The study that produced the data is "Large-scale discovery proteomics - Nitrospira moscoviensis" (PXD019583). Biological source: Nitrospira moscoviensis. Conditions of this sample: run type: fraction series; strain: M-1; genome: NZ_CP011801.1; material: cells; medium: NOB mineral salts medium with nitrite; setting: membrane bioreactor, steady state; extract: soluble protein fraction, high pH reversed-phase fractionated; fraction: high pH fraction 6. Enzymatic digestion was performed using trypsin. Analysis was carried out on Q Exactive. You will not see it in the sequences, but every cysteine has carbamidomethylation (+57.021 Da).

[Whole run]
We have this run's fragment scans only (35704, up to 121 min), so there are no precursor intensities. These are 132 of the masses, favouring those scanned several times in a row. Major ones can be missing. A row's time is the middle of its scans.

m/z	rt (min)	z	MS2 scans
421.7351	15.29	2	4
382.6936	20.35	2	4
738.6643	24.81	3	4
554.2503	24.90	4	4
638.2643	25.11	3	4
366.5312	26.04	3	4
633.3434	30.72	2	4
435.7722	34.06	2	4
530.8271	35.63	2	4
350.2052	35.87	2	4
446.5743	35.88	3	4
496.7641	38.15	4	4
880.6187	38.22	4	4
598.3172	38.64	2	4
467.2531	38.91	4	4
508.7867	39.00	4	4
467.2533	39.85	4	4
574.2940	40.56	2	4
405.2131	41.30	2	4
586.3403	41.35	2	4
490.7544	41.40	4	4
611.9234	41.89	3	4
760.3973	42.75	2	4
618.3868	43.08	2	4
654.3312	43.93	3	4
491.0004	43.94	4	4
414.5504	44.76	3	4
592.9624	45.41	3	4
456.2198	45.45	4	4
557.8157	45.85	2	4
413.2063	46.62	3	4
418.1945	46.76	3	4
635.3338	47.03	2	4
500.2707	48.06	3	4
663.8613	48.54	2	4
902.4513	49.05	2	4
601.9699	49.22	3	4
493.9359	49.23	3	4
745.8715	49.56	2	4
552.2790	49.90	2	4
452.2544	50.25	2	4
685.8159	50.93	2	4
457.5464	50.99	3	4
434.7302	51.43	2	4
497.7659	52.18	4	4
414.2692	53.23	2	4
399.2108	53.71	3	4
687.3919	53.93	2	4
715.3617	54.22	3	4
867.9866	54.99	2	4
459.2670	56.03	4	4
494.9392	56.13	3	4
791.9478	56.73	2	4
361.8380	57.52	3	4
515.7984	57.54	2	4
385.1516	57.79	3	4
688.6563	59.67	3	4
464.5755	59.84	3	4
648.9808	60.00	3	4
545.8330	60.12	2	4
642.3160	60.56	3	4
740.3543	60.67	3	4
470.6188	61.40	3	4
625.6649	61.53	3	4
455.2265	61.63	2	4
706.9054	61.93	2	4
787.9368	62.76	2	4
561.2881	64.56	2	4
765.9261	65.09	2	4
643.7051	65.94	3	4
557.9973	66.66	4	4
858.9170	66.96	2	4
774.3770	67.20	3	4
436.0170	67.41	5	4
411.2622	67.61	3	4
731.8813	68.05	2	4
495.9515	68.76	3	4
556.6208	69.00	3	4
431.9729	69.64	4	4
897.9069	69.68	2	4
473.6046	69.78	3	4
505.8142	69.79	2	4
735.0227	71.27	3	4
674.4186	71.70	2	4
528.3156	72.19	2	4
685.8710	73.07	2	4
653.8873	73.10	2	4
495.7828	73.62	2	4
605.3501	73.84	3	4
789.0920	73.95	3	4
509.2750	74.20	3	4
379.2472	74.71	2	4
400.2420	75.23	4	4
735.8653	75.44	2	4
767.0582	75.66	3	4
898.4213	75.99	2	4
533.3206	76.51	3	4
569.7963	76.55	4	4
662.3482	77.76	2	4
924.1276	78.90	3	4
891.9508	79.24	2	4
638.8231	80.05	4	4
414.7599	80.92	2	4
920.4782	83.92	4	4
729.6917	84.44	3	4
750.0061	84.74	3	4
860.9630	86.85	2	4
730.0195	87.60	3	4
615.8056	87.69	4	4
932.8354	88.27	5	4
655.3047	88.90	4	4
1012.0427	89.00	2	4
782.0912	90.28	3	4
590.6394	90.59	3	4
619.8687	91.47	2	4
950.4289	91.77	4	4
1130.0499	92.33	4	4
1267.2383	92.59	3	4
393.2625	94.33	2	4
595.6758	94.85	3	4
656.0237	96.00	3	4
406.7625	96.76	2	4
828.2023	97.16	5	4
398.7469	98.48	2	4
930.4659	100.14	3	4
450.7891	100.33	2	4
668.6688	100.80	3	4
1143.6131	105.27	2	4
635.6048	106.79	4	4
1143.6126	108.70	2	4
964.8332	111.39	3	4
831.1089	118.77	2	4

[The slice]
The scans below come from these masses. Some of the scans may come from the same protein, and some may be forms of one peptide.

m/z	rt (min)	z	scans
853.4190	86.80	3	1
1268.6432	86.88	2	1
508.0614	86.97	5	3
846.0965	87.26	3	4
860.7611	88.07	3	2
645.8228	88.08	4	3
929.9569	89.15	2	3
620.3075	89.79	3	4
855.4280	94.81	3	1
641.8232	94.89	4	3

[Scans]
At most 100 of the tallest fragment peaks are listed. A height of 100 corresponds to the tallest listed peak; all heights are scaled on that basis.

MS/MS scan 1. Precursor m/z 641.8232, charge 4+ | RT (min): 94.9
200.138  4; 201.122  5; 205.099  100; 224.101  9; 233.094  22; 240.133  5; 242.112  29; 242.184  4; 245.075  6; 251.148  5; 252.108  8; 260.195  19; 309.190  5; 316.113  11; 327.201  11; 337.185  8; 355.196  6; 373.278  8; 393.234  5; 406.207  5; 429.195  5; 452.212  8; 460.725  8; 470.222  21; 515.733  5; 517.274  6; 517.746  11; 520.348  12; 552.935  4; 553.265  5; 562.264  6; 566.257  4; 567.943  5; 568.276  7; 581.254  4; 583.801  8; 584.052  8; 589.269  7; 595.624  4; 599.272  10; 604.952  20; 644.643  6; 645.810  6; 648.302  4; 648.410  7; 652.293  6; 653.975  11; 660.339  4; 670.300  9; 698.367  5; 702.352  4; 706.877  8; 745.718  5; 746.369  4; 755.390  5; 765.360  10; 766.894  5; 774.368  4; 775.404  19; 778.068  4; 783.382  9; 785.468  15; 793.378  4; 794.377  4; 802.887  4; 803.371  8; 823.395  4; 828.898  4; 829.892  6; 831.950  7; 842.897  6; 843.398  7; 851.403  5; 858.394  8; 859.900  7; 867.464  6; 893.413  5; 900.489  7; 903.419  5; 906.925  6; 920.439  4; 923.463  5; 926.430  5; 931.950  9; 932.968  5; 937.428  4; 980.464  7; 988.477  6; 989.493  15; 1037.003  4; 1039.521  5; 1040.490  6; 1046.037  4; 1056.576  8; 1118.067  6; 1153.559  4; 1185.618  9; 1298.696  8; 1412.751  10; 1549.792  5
What each peak is: {"y2": 260.195, "y3": 373.278, "y4": 520.348, "y5": 648.410, "y6": 785.468, "y6^2": 393.234, "y7": 900.489, "y8": 1056.576, "y9": 1185.618, "y10": 1298.696, "y11": 1412.751, "y11^2": 706.877, "y12": 1549.792, "y12^2": 775.404, "y12^3": 517.274, "y13^2": 831.950, "y14^2": 867.464, "y16^2": 989.493, "y17^2": 1046.037, "y19^2": 1118.067, "y19^3": 745.718, "y20^3": 778.068, "y20^4": 583.801, "b2": 233.094, "y2-H2O": 242.184, "y11-NH3^2": 698.367, "y12-NH3^2": 766.894, "y15-NH3^2": 923.463, "a2": 205.099, "int SL": 201.122, "int PGS-H2O": 224.101, "int PGS": 242.112, "int DE": 245.075, "int LH": 251.148, "int HN": 252.108, "int DEA": 316.113, "int PGSL": 355.196, "int LDEA": 429.195, "int PGSLD": 470.222, "y20^4 iso1": 584.052}
Candidate: TMPGSLDEALHNLEK[Formyl]DHQFLLK
Certainty: 0.90
Source protein: Glutamine synthetase (glnA, A0A0K2G9R8)

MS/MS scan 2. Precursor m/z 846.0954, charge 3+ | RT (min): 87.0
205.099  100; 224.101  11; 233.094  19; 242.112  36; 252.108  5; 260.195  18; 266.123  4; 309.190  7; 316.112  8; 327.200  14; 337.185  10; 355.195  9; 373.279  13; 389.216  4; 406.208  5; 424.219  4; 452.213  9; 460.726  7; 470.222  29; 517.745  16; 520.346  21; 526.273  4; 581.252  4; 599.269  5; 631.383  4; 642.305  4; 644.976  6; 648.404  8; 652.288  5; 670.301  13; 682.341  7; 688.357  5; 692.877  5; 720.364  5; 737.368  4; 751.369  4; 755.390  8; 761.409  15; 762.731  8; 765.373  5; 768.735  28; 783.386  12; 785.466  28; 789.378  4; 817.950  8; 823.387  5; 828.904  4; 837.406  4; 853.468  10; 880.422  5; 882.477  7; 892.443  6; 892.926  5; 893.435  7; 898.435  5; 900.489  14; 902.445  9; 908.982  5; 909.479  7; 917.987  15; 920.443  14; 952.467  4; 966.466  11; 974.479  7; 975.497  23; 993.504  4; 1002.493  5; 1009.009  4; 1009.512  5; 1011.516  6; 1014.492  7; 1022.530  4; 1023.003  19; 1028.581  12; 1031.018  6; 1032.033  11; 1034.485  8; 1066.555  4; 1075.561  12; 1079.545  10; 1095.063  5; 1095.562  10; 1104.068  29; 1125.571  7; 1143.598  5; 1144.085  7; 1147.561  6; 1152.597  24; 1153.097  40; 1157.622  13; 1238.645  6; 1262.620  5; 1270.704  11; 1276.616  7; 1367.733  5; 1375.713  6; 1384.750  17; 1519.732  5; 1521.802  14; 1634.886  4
Compared with scan 1, this peptide measures about 28.00 Da lighter. Recurring here: scan 1's b2, y2, y3, y4, y5, y6 and y7. Shifted by that mass, divided by the ion's charge: that scan's y8 to 1028.581, y9 to 1157.622, y10 to 1270.704, y11 to 1384.750, y11^2 to 692.877.
What each peak is: {"y2": 260.195, "y3": 373.279, "y4": 520.346, "y5": 648.404, "y6": 785.466, "y7": 900.489, "y8": 1028.581, "y9": 1157.622, "y10": 1270.704, "y11": 1384.750, "y11^2": 692.877, "y12": 1521.802, "y12^2": 761.409, "y13": 1634.886, "y13^2": 817.950, "y14^2": 853.468, "y15^2": 917.987, "y16^2": 975.497, "y17^2": 1032.033, "y18^2": 1075.561, "y19^2": 1104.068, "y20^2": 1152.597, "y20^3": 768.735, "b2": 233.094, "y5-NH3": 631.383, "y7-H2O": 882.477, "y11-NH3": 1367.733, "y15-H2O^2": 908.982, "y15-NH3^2": 909.479, "y18-H2O^2": 1066.555, "y19-H2O^2": 1095.063, "y19-NH3^2": 1095.562, "y20-H2O^2": 1143.598, "y20-NH3^2": 1144.085, "a2": 205.099, "int PGS-H2O": 224.101, "int PGS": 242.112, "int HN": 252.108, "int HQ": 266.123, "int DEA": 316.112, "int PGSL": 355.195, "int QFL": 389.216, "int PGSLD": 470.222, "int HQFL": 526.273, "y20^2 iso1": 1153.097}
Candidate: TMPGSLDEALHNLEKDHQFLLK
Certainty: 0.99
Source protein: Glutamine synthetase (glnA, A0A0K2G9R8)

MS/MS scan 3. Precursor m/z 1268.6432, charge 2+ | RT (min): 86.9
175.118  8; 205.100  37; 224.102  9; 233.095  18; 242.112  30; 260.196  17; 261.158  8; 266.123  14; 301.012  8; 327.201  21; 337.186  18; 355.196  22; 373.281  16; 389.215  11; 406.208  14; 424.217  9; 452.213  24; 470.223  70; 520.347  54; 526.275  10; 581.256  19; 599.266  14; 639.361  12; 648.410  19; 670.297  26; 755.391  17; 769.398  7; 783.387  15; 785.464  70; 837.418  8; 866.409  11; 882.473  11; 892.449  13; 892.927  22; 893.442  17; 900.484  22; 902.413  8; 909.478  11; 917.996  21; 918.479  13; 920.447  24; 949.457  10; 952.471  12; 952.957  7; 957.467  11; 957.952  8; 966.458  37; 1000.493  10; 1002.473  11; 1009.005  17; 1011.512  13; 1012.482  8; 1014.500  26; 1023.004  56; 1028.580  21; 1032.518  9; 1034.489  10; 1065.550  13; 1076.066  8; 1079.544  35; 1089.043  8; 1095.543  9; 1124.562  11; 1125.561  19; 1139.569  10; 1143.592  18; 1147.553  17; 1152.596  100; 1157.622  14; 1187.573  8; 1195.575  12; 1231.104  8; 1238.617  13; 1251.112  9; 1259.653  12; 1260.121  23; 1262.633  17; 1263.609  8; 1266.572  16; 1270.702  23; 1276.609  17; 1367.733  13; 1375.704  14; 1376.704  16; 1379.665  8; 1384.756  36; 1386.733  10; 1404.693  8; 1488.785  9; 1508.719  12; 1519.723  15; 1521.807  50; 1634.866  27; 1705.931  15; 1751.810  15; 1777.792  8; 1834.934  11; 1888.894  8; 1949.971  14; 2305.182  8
Same neutral mass as scan 2, at another charge and at about the same time. Recurring here: scan 2's y7, y8, y9, y10, y11, y12, y15^2 and y20^2.
What each peak is: {"y2": 260.196, "y3": 373.281, "y4": 520.347, "y5": 648.410, "y6": 785.464, "y7": 900.484, "y8": 1028.580, "y9": 1157.622, "y10": 1270.702, "y11": 1384.756, "y12": 1521.807, "y14": 1705.931, "y15^2": 917.996, "y16": 1949.971, "y20^2": 1152.596, "b2": 233.095, "b12": 1266.572, "b13": 1379.665, "b14": 1508.719, "b16": 1751.810, "b17": 1888.894, "b21^2": 1195.575, "y7-H2O": 882.473, "y11-NH3": 1367.733, "y15-NH3^2": 909.478, "y19-NH3^2": 1095.543, "y20-H2O^2": 1143.592, "a2": 205.100, "prec-H2O^2": 1259.653, "prec-NH3^2": 1260.121, "int PGS-H2O": 224.102, "int PGS": 242.112, "int PGSL": 355.196, "int QFL": 389.215, "int PGSLD": 470.223, "int HQFL": 526.275, "int PGSLDE": 599.266}
Candidate: TMPGSLDEALHNLEKDHQFLLK
Certainty: 0.99
Source protein: Glutamine synthetase (glnA, A0A0K2G9R8)

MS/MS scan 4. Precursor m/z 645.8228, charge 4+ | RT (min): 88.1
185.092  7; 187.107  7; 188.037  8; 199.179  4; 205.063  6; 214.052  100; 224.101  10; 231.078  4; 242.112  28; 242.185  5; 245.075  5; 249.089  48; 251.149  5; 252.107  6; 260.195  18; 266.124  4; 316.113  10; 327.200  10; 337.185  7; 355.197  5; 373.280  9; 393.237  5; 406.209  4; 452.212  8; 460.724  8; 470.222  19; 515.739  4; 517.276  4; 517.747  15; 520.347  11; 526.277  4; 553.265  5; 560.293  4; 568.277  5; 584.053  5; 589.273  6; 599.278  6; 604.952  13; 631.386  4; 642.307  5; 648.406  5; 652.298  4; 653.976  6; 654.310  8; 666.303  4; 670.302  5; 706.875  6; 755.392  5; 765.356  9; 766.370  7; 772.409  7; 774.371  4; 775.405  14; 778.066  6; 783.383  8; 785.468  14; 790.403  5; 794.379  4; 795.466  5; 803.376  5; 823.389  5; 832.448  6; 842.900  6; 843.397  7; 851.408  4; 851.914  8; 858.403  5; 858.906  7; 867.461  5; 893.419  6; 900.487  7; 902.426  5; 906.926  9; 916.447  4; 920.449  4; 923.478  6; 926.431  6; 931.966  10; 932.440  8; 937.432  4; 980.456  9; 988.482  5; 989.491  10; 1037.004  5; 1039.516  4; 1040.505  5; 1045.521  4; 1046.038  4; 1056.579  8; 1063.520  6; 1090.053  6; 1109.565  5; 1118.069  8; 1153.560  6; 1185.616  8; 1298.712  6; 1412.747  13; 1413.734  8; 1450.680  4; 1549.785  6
Against scan 1, this peptide measures about 16.00 Da heavier. Shared peaks include that scan's y12, y12^2, y12^3, y14^2, y16^2, y17^2, y19^2 and y20^3. Moved by the same mass: scan 1's b2 to 249.089.
What each peak is: {"y2": 260.195, "y3": 373.280, "y4": 520.347, "y5": 648.406, "y6": 785.468, "y6^2": 393.237, "y7": 900.487, "y8": 1056.579, "y9": 1185.616, "y10": 1298.712, "y11": 1412.747, "y11^2": 706.875, "y12": 1549.785, "y12^2": 775.405, "y12^3": 517.276, "y14^2": 867.461, "y16^2": 989.491, "y17^2": 1046.038, "y19^2": 1118.069, "y20^3": 778.066, "b2": 249.089, "b16^3": 599.278, "b20^3": 774.371, "y2-H2O": 242.185, "y5-NH3": 631.386, "y15-NH3^2": 923.478, "y19-NH3^2": 1109.565, "b2-CH4SO": 185.092, "b2-H2O": 231.078, "b7-CH4SO": 654.310, "int PGS-H2O": 224.101, "int PGS": 242.112, "int DEA": 316.113, "int PGSL": 355.197, "int PGSLD": 470.222, "int HQFL": 526.277}
Candidate: TM[Oxidation]PGSLDEALHNLEK[Formyl]DHQFLLK
Certainty: 0.90
Source protein: Glutamine synthetase (glnA, A0A0K2G9R8)

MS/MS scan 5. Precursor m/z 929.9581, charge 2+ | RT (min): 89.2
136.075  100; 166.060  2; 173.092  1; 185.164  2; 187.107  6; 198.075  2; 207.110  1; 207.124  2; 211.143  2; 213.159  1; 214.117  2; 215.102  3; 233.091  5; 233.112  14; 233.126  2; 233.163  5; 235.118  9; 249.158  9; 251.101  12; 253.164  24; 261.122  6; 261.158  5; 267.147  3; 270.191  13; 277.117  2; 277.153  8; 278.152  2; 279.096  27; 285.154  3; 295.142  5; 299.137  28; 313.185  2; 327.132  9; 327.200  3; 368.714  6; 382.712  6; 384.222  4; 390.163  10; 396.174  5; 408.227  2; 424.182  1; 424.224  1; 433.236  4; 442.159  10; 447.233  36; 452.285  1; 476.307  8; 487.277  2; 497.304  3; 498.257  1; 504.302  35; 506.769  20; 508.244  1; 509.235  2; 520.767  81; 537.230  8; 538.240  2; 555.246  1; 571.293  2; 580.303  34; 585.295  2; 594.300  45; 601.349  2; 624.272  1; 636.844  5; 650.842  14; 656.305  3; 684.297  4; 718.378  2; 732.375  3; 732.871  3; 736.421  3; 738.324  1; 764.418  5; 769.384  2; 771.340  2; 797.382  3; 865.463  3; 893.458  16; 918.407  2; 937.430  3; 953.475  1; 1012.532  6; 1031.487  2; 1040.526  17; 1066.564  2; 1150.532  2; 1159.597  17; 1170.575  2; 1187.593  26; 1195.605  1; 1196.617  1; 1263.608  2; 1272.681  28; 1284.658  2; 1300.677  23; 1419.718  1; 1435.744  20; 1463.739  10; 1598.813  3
What each peak is: {"y2": 233.112, "y3": 396.174, "b2": 270.191, "b4": 504.302, "b5": 601.349, "b6": 764.418, "b7": 893.458, "b7^2": 447.233, "b8": 1040.526, "b8^2": 520.767, "b9": 1187.593, "b9^2": 594.300, "b10": 1300.677, "b10^2": 650.842, "b11": 1463.739, "b11^2": 732.375, "y2-H2O": 215.102, "b2-NH3": 253.164, "b4-NH3": 487.277, "b9-NH3": 1170.575, "b9-H2O^2": 585.295, "a4": 476.307, "a6": 736.421, "a7": 865.463, "a8": 1012.532, "a9": 1159.597, "a10": 1272.681, "a11": 1435.744, "int PH-CO": 207.124, "int PY-CO": 233.126, "int FL-CO": 233.163, "int PH": 235.118, "int LY-CO": 249.158, "int YD-CO": 251.101, "int PY": 261.122, "int FL": 261.158, "int FF-CO": 267.147, "int EF": 277.117, "int LY": 277.153, "int YD": 279.096, "int FF": 295.142, "int YY-CO": 299.137, "int YY": 327.132, "int PYE": 390.163, "int FFL": 408.227, "int EFF": 424.182, "int FLY": 424.224, "int YYD": 442.159, "int PYEF": 537.230, "int LYYD": 555.246, "int PHPYE": 624.272, "int PYEFF": 684.297, "int PHPYEF": 771.340, "int PYEFFL": 797.382, "imm Y": 136.075, "b11^2 iso1": 732.871}
Candidate: LRPHPYEFFLYYDV
Certainty: 0.99
Source protein: Glutamine synthetase (glnA, A0A0K2G9R8)
Probably co-isolated: IVGGVAVINVGAATETEMK/2 at m/z 930.00, with b2 213.159, y2 278.152, b4 327.200, b6 497.304, y4 508.244, y9 937.430, y11 1150.532

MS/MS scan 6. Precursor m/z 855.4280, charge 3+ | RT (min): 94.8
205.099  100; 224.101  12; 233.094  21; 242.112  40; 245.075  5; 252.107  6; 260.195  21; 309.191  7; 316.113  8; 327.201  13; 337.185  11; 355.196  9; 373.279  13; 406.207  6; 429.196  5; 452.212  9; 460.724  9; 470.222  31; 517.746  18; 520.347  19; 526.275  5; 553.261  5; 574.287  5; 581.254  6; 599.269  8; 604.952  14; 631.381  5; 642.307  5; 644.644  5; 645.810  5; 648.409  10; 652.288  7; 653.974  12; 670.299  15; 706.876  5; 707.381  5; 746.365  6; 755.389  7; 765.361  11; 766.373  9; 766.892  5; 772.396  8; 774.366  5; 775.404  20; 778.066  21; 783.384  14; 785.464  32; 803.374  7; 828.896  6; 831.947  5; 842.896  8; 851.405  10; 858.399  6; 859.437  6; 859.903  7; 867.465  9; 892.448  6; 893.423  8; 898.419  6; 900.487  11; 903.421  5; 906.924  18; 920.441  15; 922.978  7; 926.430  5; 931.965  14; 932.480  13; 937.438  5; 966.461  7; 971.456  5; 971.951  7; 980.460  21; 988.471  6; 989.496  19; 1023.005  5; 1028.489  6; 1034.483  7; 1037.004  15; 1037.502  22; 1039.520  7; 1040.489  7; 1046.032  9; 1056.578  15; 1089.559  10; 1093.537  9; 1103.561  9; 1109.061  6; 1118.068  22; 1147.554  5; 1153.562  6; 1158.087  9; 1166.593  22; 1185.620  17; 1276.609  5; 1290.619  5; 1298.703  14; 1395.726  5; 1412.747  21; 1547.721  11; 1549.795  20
The same neutral mass as scan 1, at another charge and at about the same time. The peaks in common include scan 1's y12, y12^2, y13^2, y14^2, y16^2, y17^2, y19^2 and y20^3.
What each peak is: {"y2": 260.195, "y3": 373.279, "y4": 520.347, "y5": 648.409, "y6": 785.464, "y7": 900.487, "y8": 1056.578, "y9": 1185.620, "y10": 1298.703, "y11": 1412.747, "y11^2": 706.876, "y12": 1549.795, "y12^2": 775.404, "y13^2": 831.947, "y14^2": 867.465, "y16^2": 989.496, "y17^2": 1046.032, "y18^2": 1089.559, "y19^2": 1118.068, "y20^2": 1166.593, "y20^3": 778.066, "b2": 233.094, "y5-NH3": 631.381, "y11-NH3": 1395.726, "y12-NH3^2": 766.892, "y15-H2O^2": 922.978, "y19-H2O^2": 1109.061, "y20-NH3^2": 1158.087, "a2": 205.099, "int PGS-H2O": 224.101, "int PGS": 242.112, "int DE": 245.075, "int HN": 252.107, "int DEA": 316.113, "int PGSL": 355.196, "int LDEA": 429.196, "int PGSLD": 470.222, "int HQFL": 526.275, "y11^2 iso1": 707.381}
Candidate: TMPGSLDEALHNLEK[Formyl]DHQFLLK
Certainty: 0.90
Source protein: Glutamine synthetase (glnA, A0A0K2G9R8)

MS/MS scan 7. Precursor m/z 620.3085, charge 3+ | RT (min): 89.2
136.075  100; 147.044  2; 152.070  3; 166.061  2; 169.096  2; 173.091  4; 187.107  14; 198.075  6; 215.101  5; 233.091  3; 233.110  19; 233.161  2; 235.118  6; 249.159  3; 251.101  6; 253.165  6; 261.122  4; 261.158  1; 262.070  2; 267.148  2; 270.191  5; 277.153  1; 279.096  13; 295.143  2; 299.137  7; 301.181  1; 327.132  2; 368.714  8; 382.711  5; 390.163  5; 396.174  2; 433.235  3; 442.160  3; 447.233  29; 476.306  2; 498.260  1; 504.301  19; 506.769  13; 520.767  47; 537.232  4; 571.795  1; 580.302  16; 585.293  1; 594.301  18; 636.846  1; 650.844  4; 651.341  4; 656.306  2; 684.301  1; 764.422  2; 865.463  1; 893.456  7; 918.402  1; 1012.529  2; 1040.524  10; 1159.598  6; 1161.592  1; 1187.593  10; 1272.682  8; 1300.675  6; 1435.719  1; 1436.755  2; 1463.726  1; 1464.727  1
Same neutral mass as scan 5, in a different charge state and at about the same time. Recurring here: that scan's b8^2, b9, b9^2, b10, b10^2, b11, y2 and y3.
What each peak is: {"y2": 233.110, "y3": 396.174, "b2": 270.191, "b4": 504.301, "b5^2": 301.181, "b6": 764.422, "b6^2": 382.711, "b7": 893.456, "b7^2": 447.233, "b8": 1040.524, "b8^2": 520.767, "b9": 1187.593, "b9^2": 594.301, "b10": 1300.675, "b10^2": 650.844, "b11": 1463.726, "y2-H2O": 215.101, "b2-NH3": 253.165, "b9-H2O^2": 585.293, "a4": 476.306, "a7": 865.463, "a8": 1012.529, "a9": 1159.598, "a10": 1272.682, "int FL-CO": 233.161, "int PH": 235.118, "int LY-CO": 249.159, "int YD-CO": 251.101, "int PY": 261.122, "int FL": 261.158, "int FF-CO": 267.148, "int LY": 277.153, "int YD": 279.096, "int FF": 295.143, "int YY-CO": 299.137, "int YY": 327.132, "int PYE": 390.163, "int YYD": 442.160, "int PYEF": 537.232, "int PYEFF": 684.301, "imm Y": 136.075, "b10^2 iso1": 651.341, "b11 iso1": 1464.727}
Candidate: LRPHPYEFFLYYDV
Certainty: 0.99
Source protein: Glutamine synthetase (glnA, A0A0K2G9R8)

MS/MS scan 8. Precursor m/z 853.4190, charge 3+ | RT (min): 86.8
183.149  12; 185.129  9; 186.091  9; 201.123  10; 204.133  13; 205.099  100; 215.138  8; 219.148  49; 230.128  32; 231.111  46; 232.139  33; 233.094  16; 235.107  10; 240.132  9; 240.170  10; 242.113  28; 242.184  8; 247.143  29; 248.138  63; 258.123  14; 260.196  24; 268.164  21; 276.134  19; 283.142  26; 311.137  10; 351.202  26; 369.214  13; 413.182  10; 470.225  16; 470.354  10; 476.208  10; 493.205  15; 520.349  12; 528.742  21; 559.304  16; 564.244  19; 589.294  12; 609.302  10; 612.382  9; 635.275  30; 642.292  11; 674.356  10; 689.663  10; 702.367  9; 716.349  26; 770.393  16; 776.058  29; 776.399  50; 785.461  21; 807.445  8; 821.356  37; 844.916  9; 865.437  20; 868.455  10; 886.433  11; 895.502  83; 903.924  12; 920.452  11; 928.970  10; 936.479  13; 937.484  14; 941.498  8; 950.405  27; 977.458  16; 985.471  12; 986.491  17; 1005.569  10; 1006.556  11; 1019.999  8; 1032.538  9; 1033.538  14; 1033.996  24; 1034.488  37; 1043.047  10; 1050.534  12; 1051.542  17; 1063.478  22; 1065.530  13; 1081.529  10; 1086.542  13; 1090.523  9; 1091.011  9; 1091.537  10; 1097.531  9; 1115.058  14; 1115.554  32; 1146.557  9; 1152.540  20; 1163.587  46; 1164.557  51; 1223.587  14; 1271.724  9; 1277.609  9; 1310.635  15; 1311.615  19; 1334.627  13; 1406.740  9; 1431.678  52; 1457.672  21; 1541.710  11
What each peak is: {"y2": 260.196, "y4": 520.349, "y6": 785.461, "y11": 1406.740, "y15^2": 928.970, "y16^2": 986.491, "y17^2": 1043.047, "y18^2": 1086.542, "y19^2": 1115.058, "y20^2": 1163.587, "y20^3": 776.058, "b2": 233.094, "b11": 1152.540, "y2-H2O": 242.184, "y15-NH3^2": 920.452, "a2": 205.099, "y20^3 iso1": 776.399, "y19^2 iso1": 1115.554}
Candidate: TMPGSLDEALHNLEKDHQFLLK + a sodium ion in place of a proton (+21.982 Da) (site open)
Certainty: 0.40
Competing matches: something else [0.60]
Source protein: Glutamine synthetase (glnA, A0A0K2G9R8), if the peptide is right

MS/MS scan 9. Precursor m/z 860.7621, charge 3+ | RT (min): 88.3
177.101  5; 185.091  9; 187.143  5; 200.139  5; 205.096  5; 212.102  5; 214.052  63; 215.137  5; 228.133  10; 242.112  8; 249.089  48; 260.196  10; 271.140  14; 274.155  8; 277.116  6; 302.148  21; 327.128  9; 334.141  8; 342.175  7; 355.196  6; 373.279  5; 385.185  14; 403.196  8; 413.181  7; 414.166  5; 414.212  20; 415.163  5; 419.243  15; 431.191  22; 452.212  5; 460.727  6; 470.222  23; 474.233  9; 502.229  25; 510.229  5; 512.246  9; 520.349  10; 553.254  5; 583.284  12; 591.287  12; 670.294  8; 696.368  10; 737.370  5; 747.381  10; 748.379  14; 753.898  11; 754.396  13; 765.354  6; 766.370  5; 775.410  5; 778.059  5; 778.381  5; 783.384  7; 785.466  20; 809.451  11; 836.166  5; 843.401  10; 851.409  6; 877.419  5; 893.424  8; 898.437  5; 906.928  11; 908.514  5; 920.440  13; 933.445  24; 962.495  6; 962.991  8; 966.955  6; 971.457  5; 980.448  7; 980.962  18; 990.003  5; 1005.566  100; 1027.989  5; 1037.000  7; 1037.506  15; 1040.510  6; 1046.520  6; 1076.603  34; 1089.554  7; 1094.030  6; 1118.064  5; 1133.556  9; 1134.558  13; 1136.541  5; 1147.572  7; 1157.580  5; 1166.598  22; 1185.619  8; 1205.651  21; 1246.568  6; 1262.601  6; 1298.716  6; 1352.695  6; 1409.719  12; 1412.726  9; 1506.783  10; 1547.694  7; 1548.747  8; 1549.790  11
Same neutral mass as scan 4, in a different charge state and at about the same time. Shared peaks include that scan's y4, y6, y9, y10, y11, y12, y12^2 and y19^2.
What each peak is: {"y2": 260.196, "y3": 373.279, "y3^2": 187.143, "y4": 520.349, "y6": 785.466, "y9": 1185.619, "y10": 1298.716, "y11": 1412.726, "y12": 1549.790, "y12^2": 775.410, "y18^2": 1089.554, "y19^2": 1118.064, "y20^2": 1166.598, "b2": 249.089, "b17^2": 966.955, "y20-H2O^2": 1157.580, "b2-CH4SO": 185.091}
Candidate: TM[Oxidation]PGSLDEALHNLEK[Formyl]DHQFLLK
Certainty: 0.85
Competing matches: something else [0.15]
Source protein: Glutamine synthetase (glnA, A0A0K2G9R8)

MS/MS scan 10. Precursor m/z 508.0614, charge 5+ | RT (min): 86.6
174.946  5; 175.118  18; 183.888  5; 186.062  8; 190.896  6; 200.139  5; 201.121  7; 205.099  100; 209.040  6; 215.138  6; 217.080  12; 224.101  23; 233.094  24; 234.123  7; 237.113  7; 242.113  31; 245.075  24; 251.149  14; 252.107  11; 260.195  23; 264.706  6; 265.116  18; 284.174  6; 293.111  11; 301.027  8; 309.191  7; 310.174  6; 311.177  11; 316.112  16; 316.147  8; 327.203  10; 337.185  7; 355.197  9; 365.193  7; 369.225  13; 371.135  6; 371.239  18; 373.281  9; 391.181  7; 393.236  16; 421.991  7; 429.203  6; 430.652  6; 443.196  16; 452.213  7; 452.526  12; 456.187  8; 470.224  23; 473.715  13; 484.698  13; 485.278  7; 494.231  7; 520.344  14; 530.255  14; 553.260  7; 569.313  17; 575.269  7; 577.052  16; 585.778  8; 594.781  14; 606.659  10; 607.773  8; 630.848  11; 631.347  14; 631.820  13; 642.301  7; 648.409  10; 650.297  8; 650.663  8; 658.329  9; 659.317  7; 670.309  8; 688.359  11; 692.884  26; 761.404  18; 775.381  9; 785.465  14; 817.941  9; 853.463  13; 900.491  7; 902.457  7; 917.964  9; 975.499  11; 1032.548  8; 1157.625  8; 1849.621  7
Same neutral mass as scan 3, in a different charge state and at about the same time. Recurring here: scan 3's b2, y2, y3, y4, y5, y6, y7 and y9.
What each peak is: {"y2": 260.195, "y3": 373.281, "y4": 520.344, "y5": 648.409, "y6": 785.465, "y6^2": 393.236, "y7": 900.491, "y9": 1157.625, "y11^2": 692.884, "y12^2": 761.404, "y13^2": 817.941, "y14^2": 853.463, "y14^3": 569.313, "y16^2": 975.499, "y16^3": 650.663, "y17^3": 688.359, "b2": 233.094, "b5-H2O": 456.187, "a2": 205.099, "int PGS-H2O": 224.101, "int PGS": 242.113, "int DEA": 316.112, "int SLD": 316.147, "int PGSL": 355.197, "int LHN": 365.193, "int PGSLD": 470.224, "int HNLE": 494.231}
Candidate: TMPGSLDEALHNLEKDHQFLLK
Certainty: 0.99
Source protein: Glutamine synthetase (glnA, A0A0K2G9R8)

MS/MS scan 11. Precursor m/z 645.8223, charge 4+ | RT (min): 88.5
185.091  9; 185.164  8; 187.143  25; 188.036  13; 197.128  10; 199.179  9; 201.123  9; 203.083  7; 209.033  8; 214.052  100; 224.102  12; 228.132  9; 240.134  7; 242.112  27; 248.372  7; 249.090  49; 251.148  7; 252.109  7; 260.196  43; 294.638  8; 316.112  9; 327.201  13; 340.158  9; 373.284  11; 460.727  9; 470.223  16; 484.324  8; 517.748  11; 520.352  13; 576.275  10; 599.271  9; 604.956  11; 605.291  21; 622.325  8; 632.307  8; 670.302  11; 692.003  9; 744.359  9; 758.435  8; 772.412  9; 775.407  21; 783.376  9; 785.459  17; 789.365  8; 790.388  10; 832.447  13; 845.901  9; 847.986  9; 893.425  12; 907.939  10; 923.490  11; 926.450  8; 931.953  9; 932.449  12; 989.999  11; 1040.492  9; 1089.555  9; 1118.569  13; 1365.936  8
What each peak is: {"y2": 260.196, "y3": 373.284, "y3^2": 187.143, "y4": 520.352, "y6": 785.459, "y12^2": 775.407, "y18^2": 1089.555, "b2": 249.090, "b16^3": 599.271, "y15-NH3^2": 923.490, "b2-CH4SO": 185.091, "int PGS-H2O": 224.102, "int PGS": 242.112, "int DEA": 316.112, "int PGSLD": 470.223}
Candidate: TM[Oxidation]PGSLDEALHNLEK[Formyl]DHQFLLK
Certainty: 0.35
Competing matches: something else [0.65]
Source protein: Glutamine synthetase (glnA, A0A0K2G9R8), if the peptide is right

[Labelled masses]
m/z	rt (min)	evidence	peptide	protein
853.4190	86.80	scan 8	TMPGSLDEALHNLEKDHQFLLK, carrying a sodium ion in place of a proton (+21.982 Da) at an undetermined site (only a guess)	glnA, if the peptide is right
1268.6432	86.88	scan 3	TMPGSLDEALHNLEKDHQFLLK	glnA
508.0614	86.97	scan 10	TMPGSLDEALHNLEKDHQFLLK	glnA
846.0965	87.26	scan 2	TMPGSLDEALHNLEKDHQFLLK	glnA
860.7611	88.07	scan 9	TM[Oxidation]PGSLDEALHNLEK[Formyl]DHQFLLK	glnA
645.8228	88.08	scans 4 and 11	TM[Oxidation]PGSLDEALHNLEK[Formyl]DHQFLLK	glnA
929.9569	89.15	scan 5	LRPHPYEFFLYYDV	glnA
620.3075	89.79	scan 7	LRPHPYEFFLYYDV	glnA
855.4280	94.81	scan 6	TMPGSLDEALHNLEK[Formyl]DHQFLLK	glnA
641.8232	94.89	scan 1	TMPGSLDEALHNLEK[Formyl]DHQFLLK	glnA

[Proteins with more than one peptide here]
- Scans 1, 2, 3, 4, 5, 6, 7, 9 and 10: 2 peptides of Glutamine synthetase (glnA, A0A0K2G9R8). These scans cover residues 409-430 and 456-469 of its 469 residues. Scans 8 and 11 may belong here too.